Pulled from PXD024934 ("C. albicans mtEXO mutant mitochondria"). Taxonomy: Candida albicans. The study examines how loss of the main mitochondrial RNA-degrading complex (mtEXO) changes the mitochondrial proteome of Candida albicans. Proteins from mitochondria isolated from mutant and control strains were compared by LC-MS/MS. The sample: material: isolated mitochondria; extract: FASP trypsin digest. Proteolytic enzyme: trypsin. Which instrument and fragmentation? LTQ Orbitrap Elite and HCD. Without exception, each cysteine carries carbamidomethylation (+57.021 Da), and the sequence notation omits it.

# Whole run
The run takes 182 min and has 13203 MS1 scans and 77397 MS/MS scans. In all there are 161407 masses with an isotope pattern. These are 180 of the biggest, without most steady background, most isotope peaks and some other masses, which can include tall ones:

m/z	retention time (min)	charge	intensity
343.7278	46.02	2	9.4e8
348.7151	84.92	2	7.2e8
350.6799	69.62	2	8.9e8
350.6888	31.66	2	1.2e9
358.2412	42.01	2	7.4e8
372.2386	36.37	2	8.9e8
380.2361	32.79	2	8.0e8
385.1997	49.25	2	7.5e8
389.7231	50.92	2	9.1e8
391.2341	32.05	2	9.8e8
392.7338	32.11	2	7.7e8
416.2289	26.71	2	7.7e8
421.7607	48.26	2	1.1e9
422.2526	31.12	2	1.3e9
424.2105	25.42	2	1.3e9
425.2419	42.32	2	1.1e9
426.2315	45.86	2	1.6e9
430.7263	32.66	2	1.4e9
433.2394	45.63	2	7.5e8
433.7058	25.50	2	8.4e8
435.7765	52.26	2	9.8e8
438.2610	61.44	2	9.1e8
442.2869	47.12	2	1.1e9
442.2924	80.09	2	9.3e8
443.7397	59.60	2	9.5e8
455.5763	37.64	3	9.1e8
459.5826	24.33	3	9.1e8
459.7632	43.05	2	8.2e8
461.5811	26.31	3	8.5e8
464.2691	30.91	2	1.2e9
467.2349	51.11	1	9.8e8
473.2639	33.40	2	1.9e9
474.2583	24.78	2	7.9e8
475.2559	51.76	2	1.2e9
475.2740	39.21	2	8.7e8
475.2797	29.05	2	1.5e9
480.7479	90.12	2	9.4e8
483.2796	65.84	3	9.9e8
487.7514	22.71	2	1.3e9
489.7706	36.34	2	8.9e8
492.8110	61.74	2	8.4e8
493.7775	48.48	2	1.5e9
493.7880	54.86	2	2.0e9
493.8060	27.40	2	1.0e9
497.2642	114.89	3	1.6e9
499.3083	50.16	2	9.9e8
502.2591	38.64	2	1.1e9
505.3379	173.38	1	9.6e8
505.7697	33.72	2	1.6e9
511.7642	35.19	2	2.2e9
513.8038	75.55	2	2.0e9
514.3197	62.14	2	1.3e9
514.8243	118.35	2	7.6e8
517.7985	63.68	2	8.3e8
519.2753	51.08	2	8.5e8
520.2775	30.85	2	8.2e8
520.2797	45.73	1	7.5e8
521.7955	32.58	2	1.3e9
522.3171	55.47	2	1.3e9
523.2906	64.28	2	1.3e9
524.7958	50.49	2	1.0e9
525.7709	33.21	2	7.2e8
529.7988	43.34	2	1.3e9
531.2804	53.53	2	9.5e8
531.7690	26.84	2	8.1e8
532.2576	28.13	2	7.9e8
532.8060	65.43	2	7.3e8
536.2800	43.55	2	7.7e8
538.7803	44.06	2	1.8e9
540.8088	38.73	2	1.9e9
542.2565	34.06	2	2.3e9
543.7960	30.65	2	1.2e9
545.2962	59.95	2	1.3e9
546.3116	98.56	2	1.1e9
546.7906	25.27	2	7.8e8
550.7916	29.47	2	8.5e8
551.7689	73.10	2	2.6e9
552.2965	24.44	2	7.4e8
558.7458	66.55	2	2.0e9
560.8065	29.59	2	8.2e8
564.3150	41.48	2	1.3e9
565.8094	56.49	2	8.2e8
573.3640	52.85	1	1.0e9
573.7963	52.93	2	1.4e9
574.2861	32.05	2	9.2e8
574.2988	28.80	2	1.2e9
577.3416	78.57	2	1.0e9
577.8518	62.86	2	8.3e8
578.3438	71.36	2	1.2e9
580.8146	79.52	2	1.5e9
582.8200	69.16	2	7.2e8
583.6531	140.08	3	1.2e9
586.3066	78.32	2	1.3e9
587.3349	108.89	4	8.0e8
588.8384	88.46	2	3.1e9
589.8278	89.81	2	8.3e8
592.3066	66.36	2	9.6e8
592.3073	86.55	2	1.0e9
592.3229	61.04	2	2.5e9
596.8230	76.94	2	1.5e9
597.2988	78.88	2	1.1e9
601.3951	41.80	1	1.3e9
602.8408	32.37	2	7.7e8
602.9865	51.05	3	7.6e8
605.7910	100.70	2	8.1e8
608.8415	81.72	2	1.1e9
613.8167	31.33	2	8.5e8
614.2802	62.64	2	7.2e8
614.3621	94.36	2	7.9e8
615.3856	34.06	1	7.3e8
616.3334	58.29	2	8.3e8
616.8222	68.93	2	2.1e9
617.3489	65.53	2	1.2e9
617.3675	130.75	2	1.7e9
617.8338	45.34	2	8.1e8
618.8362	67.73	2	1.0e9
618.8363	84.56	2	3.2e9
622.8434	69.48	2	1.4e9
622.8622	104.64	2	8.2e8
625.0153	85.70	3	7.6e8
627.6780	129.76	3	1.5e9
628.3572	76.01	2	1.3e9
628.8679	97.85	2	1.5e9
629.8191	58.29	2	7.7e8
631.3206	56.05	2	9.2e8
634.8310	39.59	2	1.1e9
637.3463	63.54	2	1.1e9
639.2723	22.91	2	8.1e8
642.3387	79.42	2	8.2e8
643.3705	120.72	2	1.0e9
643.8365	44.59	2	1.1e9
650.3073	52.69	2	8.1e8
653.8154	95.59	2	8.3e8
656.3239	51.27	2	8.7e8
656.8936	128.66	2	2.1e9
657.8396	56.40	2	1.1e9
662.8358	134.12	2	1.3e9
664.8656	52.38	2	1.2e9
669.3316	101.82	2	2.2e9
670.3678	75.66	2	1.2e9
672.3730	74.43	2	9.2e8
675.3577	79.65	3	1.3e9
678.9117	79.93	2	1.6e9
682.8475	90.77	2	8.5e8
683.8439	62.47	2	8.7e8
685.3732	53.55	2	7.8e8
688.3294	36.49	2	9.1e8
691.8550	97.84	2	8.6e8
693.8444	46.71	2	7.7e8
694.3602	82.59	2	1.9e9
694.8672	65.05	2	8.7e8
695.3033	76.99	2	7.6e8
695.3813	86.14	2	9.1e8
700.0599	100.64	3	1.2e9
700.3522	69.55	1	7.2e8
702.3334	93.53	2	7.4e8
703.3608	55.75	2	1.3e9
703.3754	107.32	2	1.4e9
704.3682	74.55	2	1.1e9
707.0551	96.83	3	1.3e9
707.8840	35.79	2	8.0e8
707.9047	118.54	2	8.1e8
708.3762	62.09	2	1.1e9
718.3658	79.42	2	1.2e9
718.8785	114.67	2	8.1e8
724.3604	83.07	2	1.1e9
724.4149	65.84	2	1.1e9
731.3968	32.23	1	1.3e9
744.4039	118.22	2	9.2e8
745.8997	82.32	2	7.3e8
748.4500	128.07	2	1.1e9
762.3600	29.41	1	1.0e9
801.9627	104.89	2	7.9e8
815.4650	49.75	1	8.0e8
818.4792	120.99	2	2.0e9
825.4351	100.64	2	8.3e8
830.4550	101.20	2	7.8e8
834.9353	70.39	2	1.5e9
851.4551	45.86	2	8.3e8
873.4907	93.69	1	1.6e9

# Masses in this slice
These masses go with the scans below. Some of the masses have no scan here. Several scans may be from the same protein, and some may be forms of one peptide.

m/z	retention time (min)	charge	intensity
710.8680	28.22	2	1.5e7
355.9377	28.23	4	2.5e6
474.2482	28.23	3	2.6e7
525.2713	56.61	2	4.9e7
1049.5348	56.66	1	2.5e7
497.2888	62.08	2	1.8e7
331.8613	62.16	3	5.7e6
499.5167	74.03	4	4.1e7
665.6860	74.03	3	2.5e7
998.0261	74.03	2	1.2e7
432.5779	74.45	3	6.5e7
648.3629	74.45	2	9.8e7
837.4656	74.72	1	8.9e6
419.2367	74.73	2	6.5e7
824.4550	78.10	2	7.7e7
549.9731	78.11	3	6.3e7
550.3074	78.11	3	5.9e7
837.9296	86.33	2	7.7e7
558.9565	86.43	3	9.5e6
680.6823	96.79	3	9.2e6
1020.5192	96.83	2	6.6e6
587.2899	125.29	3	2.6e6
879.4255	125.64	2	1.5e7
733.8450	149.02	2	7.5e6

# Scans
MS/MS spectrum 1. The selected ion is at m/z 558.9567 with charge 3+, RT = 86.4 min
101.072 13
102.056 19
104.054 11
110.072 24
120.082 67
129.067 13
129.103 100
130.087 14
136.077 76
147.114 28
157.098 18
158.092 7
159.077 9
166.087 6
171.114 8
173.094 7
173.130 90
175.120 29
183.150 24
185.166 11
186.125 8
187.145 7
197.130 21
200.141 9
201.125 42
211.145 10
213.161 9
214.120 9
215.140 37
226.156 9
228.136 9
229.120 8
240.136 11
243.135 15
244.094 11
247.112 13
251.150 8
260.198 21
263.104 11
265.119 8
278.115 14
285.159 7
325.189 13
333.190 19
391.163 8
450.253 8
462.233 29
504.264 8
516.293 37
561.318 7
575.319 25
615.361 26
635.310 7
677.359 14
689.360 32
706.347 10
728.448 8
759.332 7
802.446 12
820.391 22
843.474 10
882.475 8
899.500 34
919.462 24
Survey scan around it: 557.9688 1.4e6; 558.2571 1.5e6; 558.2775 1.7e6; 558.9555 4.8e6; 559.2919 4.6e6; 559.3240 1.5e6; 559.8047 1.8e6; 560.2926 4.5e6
Proposed peptide: GVENYNVPLNIEASR
Probability correct: 0.99
Fragment matches: 129.103 [a2]; 136.077 [immonium Y]; 899.500 [y8]; 689.360 [y6]; 175.120 [y1]; 462.233 [y4]; 575.319 [y5]; 333.190 [y3]; 102.056 [immonium E]; 157.098 [b2]; 325.189 [int(PLN)]; 802.446 [y7]; 450.253 [y8++]; 882.475 [y8-NH3]; 158.092 [y1-NH3]; 759.332 [b7-NH3]
Probable co-eluting peptide: GAFDLVGVANR/2 at m/z 559.80, with 129.067 [b2]; 391.163 [b4]; 516.293 [y5]; 615.361 [y6]; 728.448 [y7]; 843.474 [y8]

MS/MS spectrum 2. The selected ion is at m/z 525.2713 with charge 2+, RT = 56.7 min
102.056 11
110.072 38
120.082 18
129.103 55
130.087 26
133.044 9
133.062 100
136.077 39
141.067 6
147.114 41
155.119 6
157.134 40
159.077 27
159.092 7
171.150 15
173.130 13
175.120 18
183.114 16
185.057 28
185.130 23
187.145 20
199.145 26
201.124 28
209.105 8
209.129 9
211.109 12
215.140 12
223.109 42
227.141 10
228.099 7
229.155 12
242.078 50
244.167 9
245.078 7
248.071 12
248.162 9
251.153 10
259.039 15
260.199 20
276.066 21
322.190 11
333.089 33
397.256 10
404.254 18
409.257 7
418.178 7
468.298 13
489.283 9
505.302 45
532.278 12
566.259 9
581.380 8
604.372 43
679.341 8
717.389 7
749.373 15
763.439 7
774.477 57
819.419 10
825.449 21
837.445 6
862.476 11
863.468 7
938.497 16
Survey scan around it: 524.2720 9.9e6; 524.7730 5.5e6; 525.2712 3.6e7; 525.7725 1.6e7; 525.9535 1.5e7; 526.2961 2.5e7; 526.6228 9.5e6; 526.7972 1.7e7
Proposed peptide: DCGLVTGSLK
Probability correct: 0.99
Fragment matches: 774.477 [y8]; 129.103 [y1-H2O]; 505.302 [y5]; 604.372 [y6]; 147.114 [y1]; 333.089 [b3]; 130.087 [y1-NH3]; 276.066 [b2]; 260.199 [y2]; 404.254 [y4]; 248.071 [a2]; 133.044 [immonium C(cam)]

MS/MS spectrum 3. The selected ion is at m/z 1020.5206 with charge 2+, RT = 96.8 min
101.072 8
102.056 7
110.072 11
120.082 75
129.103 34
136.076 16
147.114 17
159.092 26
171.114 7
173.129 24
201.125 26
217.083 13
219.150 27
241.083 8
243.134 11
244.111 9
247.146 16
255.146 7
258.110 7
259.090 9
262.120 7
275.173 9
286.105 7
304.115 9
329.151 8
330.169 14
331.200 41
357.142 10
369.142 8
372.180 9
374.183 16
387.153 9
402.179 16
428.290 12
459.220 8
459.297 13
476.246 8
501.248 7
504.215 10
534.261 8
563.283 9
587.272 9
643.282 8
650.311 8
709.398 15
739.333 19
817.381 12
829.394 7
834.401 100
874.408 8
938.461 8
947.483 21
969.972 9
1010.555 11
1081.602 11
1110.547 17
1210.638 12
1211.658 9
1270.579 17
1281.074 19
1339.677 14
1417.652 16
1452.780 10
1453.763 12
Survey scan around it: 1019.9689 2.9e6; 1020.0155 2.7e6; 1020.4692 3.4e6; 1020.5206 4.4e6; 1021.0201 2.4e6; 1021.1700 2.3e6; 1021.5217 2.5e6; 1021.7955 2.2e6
Proposed peptide: SLEEQLEEASTISYKPSK at M+1
Probability correct: 0.99
Fragment matches: 331.200 [y3]; 129.103 [y1-H2O]; 201.125 [b2]; 173.129 [a2]; 147.114 [y1]; 1417.652 [b13]; 136.076 [immonium Y]; 709.398 [y6]; 330.169 [b3]; 1339.677 [y12]; 459.297 [y4]; 1210.638 [y11]; 1081.602 [y10]; 1010.555 [y9]; 1452.780 [y13]; 587.272 [b5]; 387.153 [int(EEQ)]; 372.180 [int(LEE)]; 369.142 [int(EEQ-H2O)]; 459.220 [b4]; 938.461 [b17-NH3++]; 101.072 [immonium Q]; 102.056 [immonium E]; 829.394 [b7]

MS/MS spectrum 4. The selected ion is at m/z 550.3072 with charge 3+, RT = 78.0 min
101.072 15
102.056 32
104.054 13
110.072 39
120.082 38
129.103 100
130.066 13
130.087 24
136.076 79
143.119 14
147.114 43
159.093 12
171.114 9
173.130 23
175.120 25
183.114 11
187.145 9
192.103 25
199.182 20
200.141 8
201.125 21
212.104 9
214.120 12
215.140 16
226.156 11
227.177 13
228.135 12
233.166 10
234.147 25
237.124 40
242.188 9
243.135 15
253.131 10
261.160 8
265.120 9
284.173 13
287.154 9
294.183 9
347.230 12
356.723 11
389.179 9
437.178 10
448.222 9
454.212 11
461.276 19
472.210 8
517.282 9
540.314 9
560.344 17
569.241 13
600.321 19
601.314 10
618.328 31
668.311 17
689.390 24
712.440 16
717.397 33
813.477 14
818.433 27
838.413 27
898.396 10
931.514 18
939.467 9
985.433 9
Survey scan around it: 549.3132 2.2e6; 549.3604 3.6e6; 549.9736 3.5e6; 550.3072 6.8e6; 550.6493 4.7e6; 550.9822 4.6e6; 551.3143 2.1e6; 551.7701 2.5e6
Proposed peptide: KPYQTVLEEVNLSK at M+1
Probability correct: 0.99
Fragment matches: 129.103 [y1-H2O]; 136.076 [immonium Y]; 147.114 [y1]; 717.397 [b6]; 102.056 [immonium E]; 618.328 [b5]; 818.433 [y7]; 234.147 [y2]; 689.390 [y6]; 130.087 [y1-NH3]; 600.321 [b5-H2O]; 461.276 [y4]; 931.514 [y8]; 560.344 [y5]; 101.072 [immonium Q]; 347.230 [y3]; 226.156 [b2]; 517.282 [b4]; 472.210 [int(EEVN)]

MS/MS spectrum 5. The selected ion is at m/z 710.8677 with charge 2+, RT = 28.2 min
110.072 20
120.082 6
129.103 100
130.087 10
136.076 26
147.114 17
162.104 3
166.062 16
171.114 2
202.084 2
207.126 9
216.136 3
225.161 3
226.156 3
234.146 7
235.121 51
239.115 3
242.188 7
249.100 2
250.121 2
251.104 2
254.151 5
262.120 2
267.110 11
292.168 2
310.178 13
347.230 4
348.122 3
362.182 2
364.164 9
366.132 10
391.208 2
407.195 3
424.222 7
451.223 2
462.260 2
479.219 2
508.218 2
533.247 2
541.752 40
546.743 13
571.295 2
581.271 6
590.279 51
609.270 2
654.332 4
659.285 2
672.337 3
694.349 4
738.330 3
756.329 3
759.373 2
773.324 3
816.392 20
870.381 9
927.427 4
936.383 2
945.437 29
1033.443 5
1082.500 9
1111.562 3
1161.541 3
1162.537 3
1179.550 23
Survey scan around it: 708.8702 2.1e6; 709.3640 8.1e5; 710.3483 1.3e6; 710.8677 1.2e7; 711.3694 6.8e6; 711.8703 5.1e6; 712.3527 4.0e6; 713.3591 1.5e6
Proposed peptide: LKPHEGSTFNYK
Probability correct: 0.99
Fragment matches: 129.103 [y1-H2O]; 590.279 [y10++]; 235.121 [int(PH)]; 541.752 [y9++]; 945.437 [y8]; 136.076 [immonium Y]; 1179.550 [y10]; 816.392 [y7]; 110.072 [immonium H]; 147.114 [y1]; 310.178 [y2]; 267.110 [int(HE)]; 130.087 [y1-NH3]; 207.126 [int(PH-CO)]; 1082.500 [y9]; 364.164 [int(PHE)]; 242.188 [b2]; 424.222 [y3]; 120.082 [immonium F]; 581.271 [y10-H2O++]; 927.427 [y8-H2O]; 654.332 [y11++]; 1162.537 [y10-H2O iso1]; 1111.562 [b10]; 239.115 [int(HE-CO)]; 407.195 [y3-NH3]; 1161.541 [y10-H2O]; 225.161 [b2-NH3]; 226.156 [int(KP)]; 672.337 [y5]; 292.168 [y2-H2O]; 759.373 [y6]; 262.120 [int(FN)]; 571.295 [y4]; 249.100 [int(HE-H2O)]; 609.270 [int(PHEGST)]; 508.218 [int(PHEGS)]

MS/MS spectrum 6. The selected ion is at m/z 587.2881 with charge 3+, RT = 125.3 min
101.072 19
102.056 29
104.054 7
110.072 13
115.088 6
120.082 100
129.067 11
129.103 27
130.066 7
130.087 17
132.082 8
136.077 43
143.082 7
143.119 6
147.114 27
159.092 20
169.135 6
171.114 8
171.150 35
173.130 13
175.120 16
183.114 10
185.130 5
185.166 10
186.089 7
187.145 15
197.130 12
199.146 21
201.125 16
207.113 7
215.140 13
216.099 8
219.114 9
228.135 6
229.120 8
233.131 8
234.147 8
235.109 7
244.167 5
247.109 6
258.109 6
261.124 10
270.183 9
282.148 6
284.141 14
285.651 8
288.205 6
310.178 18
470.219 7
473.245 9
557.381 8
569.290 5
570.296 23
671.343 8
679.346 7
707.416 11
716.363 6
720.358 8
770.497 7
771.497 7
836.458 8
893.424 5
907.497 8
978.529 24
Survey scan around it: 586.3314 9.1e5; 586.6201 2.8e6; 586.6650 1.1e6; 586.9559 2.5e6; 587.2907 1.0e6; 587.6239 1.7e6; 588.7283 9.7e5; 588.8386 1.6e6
Proposed peptide: VPWWFEGGQTPYYK at M+2
Probability correct: 0.99
Fragment matches: 120.082 [immonium F]; 136.077 [immonium Y]; 102.056 [immonium E]; 147.114 [y1]; 129.103 [y1-H2O]; 570.296 [y4]; 159.092 [immonium W]; 101.072 [immonium Q]; 310.178 [y2]; 130.087 [y1-NH3]; 197.130 [b2]; 473.245 [y3]; 671.343 [y5]; 285.651 [y4++]; 470.219 [int(PWW)]; 169.135 [a2]; 716.363 [b5]; 569.290 [b4]

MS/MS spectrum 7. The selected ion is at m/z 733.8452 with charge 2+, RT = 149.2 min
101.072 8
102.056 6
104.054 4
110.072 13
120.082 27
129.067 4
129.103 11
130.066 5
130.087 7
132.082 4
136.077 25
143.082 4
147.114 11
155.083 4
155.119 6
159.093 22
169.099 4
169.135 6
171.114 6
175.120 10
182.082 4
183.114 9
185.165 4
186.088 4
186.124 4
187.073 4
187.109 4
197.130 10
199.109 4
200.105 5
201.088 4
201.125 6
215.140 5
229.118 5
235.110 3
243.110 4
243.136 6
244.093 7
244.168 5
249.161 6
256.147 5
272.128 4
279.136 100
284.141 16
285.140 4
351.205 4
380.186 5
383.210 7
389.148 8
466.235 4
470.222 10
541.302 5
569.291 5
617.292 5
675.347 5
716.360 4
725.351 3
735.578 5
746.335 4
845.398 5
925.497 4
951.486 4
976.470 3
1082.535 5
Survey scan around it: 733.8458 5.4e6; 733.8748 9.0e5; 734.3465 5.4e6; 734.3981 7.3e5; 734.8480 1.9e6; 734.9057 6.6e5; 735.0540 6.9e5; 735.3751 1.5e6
Proposed peptide: VPWWFEGGQTPY
Probability correct: 0.99
Fragment matches: 279.136 [y2]; 120.082 [immonium F]; 136.077 [immonium Y]; 159.093 [immonium W]; 284.141 [int(PW)]; 197.130 [b2]; 470.222 [int(PWW)]; 101.072 [immonium Q]; 383.210 [b3]; 244.093 [int(EGG)]; 102.056 [immonium E]; 169.135 [a2]; 171.114 [int(TP-CO)]; 569.291 [b4]; 256.147 [int(PW-CO)]; 617.292 [int(PWWF)]; 380.186 [y3]; 845.398 [b6]; 243.110 [int(GGQ)]; 199.109 [int(TP)]; 746.335 [int(PWWFE)]; 187.073 [int(EG)]; 716.360 [b5]; 186.088 [int(GQ)]; 182.082 [y1]

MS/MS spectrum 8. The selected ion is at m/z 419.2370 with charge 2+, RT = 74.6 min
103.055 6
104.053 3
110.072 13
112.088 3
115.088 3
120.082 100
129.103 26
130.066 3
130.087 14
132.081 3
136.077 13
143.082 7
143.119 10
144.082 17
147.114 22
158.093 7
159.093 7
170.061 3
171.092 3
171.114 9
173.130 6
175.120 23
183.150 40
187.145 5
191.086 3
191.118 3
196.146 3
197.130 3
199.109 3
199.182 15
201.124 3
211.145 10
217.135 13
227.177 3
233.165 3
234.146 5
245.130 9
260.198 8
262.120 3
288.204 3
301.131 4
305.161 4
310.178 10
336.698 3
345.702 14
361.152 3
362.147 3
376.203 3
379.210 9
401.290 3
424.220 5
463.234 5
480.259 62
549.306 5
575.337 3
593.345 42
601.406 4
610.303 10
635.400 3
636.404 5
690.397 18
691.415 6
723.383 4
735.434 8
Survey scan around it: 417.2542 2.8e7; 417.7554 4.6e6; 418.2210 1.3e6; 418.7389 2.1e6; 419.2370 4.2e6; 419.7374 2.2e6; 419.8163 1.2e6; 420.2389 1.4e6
Proposed peptide: FPITGFR
Probability correct: 0.99
Fragment matches: 120.082 [immonium F]; 480.259 [y4]; 593.345 [y5]; 183.150 [int(PI-CO)]; 175.120 [y1]; 690.397 [y6]; 345.702 [y6++]; 217.135 [a2]; 211.145 [int(PI)]; 379.210 [y3]; 245.130 [b2]; 158.093 [y1-NH3]; 463.234 [y4-NH3]; 305.161 [y2-NH3]; 112.088 [immonium R-NH3]; 336.698 [y6-H2O++]; 575.337 [y5-H2O]

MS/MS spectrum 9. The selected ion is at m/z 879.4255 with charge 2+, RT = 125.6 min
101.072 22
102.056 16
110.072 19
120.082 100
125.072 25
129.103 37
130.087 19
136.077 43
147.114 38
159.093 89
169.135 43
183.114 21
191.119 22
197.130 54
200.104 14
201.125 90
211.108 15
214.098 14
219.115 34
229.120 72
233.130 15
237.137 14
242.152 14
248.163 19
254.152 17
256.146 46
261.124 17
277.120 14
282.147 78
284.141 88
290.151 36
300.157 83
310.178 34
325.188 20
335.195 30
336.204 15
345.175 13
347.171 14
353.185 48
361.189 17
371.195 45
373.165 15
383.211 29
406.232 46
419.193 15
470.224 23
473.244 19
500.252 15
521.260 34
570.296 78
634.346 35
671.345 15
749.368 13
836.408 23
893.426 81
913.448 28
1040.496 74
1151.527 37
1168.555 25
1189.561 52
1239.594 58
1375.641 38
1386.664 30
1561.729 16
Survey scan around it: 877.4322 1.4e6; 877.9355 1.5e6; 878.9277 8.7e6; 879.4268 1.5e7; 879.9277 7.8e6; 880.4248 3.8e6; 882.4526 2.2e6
Relative to scan 7, the neutral mass is about 291.16 Da heavier. The peaks in common include scan 7's b2 and b3. Shifted by that mass: that scan's y1 to 473.244 (y3 here), y2 to 570.296 (y4 here), y3 to 671.345 (y5 here).
Proposed peptide: VPWWFEGGQTPYYK
Probability correct: 0.99
Fragment matches: 120.082 [immonium F]; 159.093 [immonium W]; 570.296 [y4]; 197.130 [b2]; 1189.561 [y10]; 136.077 [immonium Y]; 169.135 [a2]; 1375.641 [y11]; 147.114 [y1]; 129.103 [y1-H2O]; 310.178 [y2]; 383.211 [b3]; 913.448 [y8]; 470.224 [int(PWW)]; 101.072 [immonium Q]; 130.087 [y1-NH3]; 473.244 [y3]; 102.056 [immonium E]; 1561.729 [y12]; 671.345 [y5]

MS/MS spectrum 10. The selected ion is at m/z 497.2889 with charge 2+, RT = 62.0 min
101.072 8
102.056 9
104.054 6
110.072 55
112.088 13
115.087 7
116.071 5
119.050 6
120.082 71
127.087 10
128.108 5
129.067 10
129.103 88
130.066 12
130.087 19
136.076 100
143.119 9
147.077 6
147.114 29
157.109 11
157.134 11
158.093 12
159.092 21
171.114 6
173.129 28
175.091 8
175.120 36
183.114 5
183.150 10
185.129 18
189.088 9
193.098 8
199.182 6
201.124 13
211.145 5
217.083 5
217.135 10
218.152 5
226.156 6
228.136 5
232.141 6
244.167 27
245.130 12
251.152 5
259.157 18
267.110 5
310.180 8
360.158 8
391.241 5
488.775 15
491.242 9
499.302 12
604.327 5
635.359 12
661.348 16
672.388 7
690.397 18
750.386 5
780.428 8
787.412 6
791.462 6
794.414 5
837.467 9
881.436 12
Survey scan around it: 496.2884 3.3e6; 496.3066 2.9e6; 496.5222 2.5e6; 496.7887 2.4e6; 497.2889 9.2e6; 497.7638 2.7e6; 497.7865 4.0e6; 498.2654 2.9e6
Proposed peptide: RFPITGFR
Probability correct: 0.99
Fragment matches: 120.082 [immonium F]; 175.120 [y1]; 690.397 [y6]; 488.775 [precursor-NH3++]; 112.088 [immonium R-NH3]; 158.093 [y1-NH3]; 157.109 [y1-H2O]; 837.467 [y7]; 672.388 [b6]

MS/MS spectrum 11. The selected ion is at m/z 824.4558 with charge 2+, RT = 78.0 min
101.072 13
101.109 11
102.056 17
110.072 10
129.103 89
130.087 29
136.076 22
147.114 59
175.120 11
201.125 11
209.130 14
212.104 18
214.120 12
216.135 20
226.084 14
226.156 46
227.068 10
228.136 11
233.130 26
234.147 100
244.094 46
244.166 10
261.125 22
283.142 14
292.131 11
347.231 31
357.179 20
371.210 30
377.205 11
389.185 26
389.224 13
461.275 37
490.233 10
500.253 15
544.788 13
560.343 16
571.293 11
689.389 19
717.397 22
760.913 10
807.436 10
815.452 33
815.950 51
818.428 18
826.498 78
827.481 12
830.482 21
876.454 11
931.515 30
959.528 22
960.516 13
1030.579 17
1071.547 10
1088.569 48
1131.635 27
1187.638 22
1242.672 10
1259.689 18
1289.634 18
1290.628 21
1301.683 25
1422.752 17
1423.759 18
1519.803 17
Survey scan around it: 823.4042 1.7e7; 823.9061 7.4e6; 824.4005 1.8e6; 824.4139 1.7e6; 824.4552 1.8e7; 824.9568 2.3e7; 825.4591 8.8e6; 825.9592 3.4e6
Proposed peptide: KPYQTVLEEVNLSK
Probability correct: 0.99
Fragment matches: 234.147 [y2]; 129.103 [y1-H2O]; 147.114 [y1]; 815.950 [precursor-NH3++]; 1088.569 [b9]; 226.156 [b2]; 461.275 [y4]; 815.452 [precursor-H2O++]; 347.231 [y3]; 371.210 [b3-H2O]; 931.515 [y8]; 130.087 [y1-NH3]; 1131.635 [y10]; 233.130 [int(PY-CO)]; 389.185 [int(PYQ)]; 1301.683 [b11]; 959.528 [b8]; 717.397 [b6]; 261.125 [int(PY)]; 136.076 [immonium Y]; 1187.638 [b10]; 830.482 [b7]; 216.135 [y2-H2O]; 689.389 [y6]; 818.428 [y7]; 1259.689 [y11]; 1423.759 [y12 iso1]; 1519.803 [y13]; 1422.752 [y12]; 102.056 [immonium E]; 1030.579 [y9]; 560.343 [y5]; 500.253 [b4-NH3]; 209.130 [b2-NH3]; 101.072 [immonium Q]; 389.224 [b3]; 544.788 [b9++]; 214.120 [int(VN)]; 101.109 [a1]; 201.125 [int(TV)]; 292.131 [int(YQ)]; 228.136 [int(NL)]; 490.233 [int(PYQT)]; 1071.547 [b9-NH3]; 1242.672 [y11-NH3]

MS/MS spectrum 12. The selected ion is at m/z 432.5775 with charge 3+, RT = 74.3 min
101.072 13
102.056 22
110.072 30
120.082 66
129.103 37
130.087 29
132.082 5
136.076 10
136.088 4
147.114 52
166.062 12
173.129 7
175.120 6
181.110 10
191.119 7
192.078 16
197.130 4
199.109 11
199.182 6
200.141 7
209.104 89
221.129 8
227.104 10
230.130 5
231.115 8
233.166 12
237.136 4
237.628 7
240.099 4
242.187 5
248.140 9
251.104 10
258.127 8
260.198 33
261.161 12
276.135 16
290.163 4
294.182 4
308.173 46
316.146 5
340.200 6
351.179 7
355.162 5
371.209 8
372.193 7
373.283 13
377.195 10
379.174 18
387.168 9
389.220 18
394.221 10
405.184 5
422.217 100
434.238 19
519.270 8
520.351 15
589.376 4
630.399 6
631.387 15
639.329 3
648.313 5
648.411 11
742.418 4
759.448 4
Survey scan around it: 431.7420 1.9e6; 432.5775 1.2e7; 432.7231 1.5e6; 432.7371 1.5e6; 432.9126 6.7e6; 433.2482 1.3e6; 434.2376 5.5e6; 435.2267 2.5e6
Proposed peptide: AHVNPEQFLLK
Probability correct: 0.99
Fragment matches: 422.217 [b4]; 209.104 [b2]; 120.082 [immonium F]; 147.114 [y1]; 308.173 [b3]; 129.103 [y1-H2O]; 260.198 [y2]; 110.072 [immonium H]; 130.087 [y1-NH3]; 102.056 [immonium E]; 389.220 [int(QFL)]; 276.135 [int(QF)]; 520.351 [y4]; 631.387 [y5-NH3]; 101.072 [immonium Q]; 373.283 [y3]; 233.166 [int(FL-CO)]; 261.161 [int(FL)]; 648.411 [y5]; 199.109 [int(PE-CO)]; 181.110 [a2]; 227.104 [int(PE)]; 394.221 [a4]; 248.140 [int(QF-CO)]; 519.270 [b5]; 351.179 [int(HVN)]; 242.187 [y2-H2O]; 648.313 [b6]; 316.146 [b6-NH3++]; 355.162 [int(PEQ)]; 237.136 [int(HV)]; 759.448 [y6-H2O]; 290.163 [b3-H2O]

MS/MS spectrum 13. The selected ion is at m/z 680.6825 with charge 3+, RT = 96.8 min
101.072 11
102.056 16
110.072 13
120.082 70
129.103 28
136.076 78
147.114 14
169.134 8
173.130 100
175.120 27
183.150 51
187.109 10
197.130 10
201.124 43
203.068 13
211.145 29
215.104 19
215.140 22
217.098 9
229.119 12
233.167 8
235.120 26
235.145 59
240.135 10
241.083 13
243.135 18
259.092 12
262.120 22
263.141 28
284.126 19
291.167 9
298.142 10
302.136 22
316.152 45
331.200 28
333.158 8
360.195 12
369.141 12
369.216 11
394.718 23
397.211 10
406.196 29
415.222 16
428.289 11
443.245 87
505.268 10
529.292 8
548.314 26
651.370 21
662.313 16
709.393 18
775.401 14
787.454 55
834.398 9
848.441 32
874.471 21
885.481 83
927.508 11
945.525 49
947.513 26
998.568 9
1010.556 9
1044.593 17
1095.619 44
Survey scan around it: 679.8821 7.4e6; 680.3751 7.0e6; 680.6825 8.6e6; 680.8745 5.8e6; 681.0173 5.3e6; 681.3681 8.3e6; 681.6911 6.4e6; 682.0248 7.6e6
Proposed peptide: SLEEQLEEASTISYKPSK at M+1
Probability correct: 0.70
Fragment matches: 173.130 [a2]; 136.076 [immonium Y]; 201.124 [b2]; 331.200 [y3]; 129.103 [y1-H2O]; 709.393 [y6]; 102.056 [immonium E]; 147.114 [y1]; 101.072 [immonium Q]; 1010.556 [y9]

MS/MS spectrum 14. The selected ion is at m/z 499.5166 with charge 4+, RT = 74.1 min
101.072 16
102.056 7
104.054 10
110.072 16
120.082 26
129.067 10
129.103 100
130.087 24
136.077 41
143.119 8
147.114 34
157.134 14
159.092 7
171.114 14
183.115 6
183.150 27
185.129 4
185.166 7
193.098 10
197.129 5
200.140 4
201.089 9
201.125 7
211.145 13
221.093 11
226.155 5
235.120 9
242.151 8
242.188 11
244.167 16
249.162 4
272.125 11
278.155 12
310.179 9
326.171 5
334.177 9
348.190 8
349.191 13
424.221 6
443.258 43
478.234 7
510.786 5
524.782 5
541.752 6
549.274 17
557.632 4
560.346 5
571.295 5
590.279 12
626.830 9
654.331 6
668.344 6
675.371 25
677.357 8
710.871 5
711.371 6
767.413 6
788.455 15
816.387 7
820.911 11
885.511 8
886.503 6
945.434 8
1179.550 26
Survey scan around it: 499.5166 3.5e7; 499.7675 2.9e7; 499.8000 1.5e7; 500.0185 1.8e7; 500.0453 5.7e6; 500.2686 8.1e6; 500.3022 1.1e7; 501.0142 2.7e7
Against scan 5, the neutral mass is about 574.32 Da heavier. Recurring here: that scan's y3, y4, y7, y8, y9++, y10, y10++ and y11++.
Proposed peptide: LGALGYLKPHEGSTFNYK
Probability correct: 0.99
Fragment matches: 129.103 [y1-H2O]; 136.077 [immonium Y]; 147.114 [y1]; 120.082 [immonium F]; 1179.550 [y10]; 130.087 [y1-NH3]; 110.072 [immonium H]; 171.114 [b2]; 590.279 [y10++]; 820.911 [y14++]; 310.179 [y2]; 334.177 [int(LGY)]; 242.151 [b3]; 945.434 [y8]; 143.119 [a2]; 816.387 [y7]; 102.056 [immonium E]; 654.331 [y11++]; 541.752 [y9++]; 424.221 [y3]; 711.371 [y12++ iso1]; 710.871 [y12++]; 571.295 [y4]

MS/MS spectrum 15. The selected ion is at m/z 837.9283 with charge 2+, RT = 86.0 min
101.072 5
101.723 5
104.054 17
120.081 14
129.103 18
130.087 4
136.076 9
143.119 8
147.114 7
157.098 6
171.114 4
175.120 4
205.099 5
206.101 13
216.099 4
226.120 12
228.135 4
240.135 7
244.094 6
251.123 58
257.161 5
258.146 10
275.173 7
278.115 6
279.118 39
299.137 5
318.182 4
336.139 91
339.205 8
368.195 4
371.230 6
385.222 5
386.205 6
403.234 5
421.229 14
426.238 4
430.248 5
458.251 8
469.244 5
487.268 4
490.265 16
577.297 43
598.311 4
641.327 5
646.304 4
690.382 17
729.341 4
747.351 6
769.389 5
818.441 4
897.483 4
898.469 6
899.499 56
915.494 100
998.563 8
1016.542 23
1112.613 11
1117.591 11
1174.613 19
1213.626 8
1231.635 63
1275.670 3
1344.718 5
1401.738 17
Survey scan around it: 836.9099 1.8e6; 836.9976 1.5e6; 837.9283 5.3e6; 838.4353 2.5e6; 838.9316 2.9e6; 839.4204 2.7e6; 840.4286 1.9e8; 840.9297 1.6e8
Same neutral mass as scan 1, in a different charge state and at about the same time. Shared peaks include scan 1's b2, y1 and y8.
Proposed peptide: GVENYNVPLNIEASR
Probability correct: 0.90
Fragment matches: 899.499 [y8]; 129.103 [a2]; 1112.613 [y10]; 258.146 [a3]; 136.076 [immonium Y]; 998.563 [y9]; 1213.626 [b11]; 157.098 [b2]; 175.120 [y1]; 1275.670 [y11]

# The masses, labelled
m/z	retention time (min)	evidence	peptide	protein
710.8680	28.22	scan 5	LKPHEGSTFNYK	MRPL10
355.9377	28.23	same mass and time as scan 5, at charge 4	LKPHEGSTFNYK	MRPL10
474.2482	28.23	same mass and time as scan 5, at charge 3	LKPHEGSTFNYK	MRPL10
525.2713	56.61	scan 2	DCGLVTGSLK	MRPL10
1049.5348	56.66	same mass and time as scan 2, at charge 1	DCGLVTGSLK	MRPL10
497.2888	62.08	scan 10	RFPITGFR	MRPL10
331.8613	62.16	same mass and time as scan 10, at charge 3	RFPITGFR	MRPL10
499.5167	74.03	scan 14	LGALGYLKPHEGSTFNYK	MRPL10
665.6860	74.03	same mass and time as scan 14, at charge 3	LGALGYLKPHEGSTFNYK	MRPL10
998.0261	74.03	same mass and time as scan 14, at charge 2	LGALGYLKPHEGSTFNYK	MRPL10
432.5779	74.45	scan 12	AHVNPEQFLLK	MRPL10
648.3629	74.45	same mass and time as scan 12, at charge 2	AHVNPEQFLLK	MRPL10
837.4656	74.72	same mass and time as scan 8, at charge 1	FPITGFR	MRPL10
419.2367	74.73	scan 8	FPITGFR	MRPL10
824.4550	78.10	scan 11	KPYQTVLEEVNLSK	MRPL10
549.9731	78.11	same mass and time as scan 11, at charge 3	KPYQTVLEEVNLSK	MRPL10
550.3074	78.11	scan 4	KPYQTVLEEVNLSK at M+1	MRPL10
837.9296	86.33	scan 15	GVENYNVPLNIEASR	MRPL10
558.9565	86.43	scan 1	GVENYNVPLNIEASR	MRPL10
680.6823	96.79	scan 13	SLEEQLEEASTISYKPSK at M+1 (uncertain)	MRPL10, if the peptide is right
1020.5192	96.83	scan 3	SLEEQLEEASTISYKPSK at M+1	MRPL10
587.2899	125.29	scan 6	VPWWFEGGQTPYYK at M+2	MRPL10
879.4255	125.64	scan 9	VPWWFEGGQTPYYK	MRPL10
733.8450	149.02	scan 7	VPWWFEGGQTPY	MRPL10

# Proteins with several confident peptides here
- Scans 1, 2, 3, 4, 5, 6, 7, 8, 9, 10, 11, 12, 14 and 15: 11 peptides of Mitochondrial 54S ribosomal protein YmL10/YmL18 (MRPL10, Q59ZI7). These scans cover residues 25-42, 69-104, 129-138, 147-161, 189-199 and 259-276 of its 283 residues. Scan 13 may belong here too.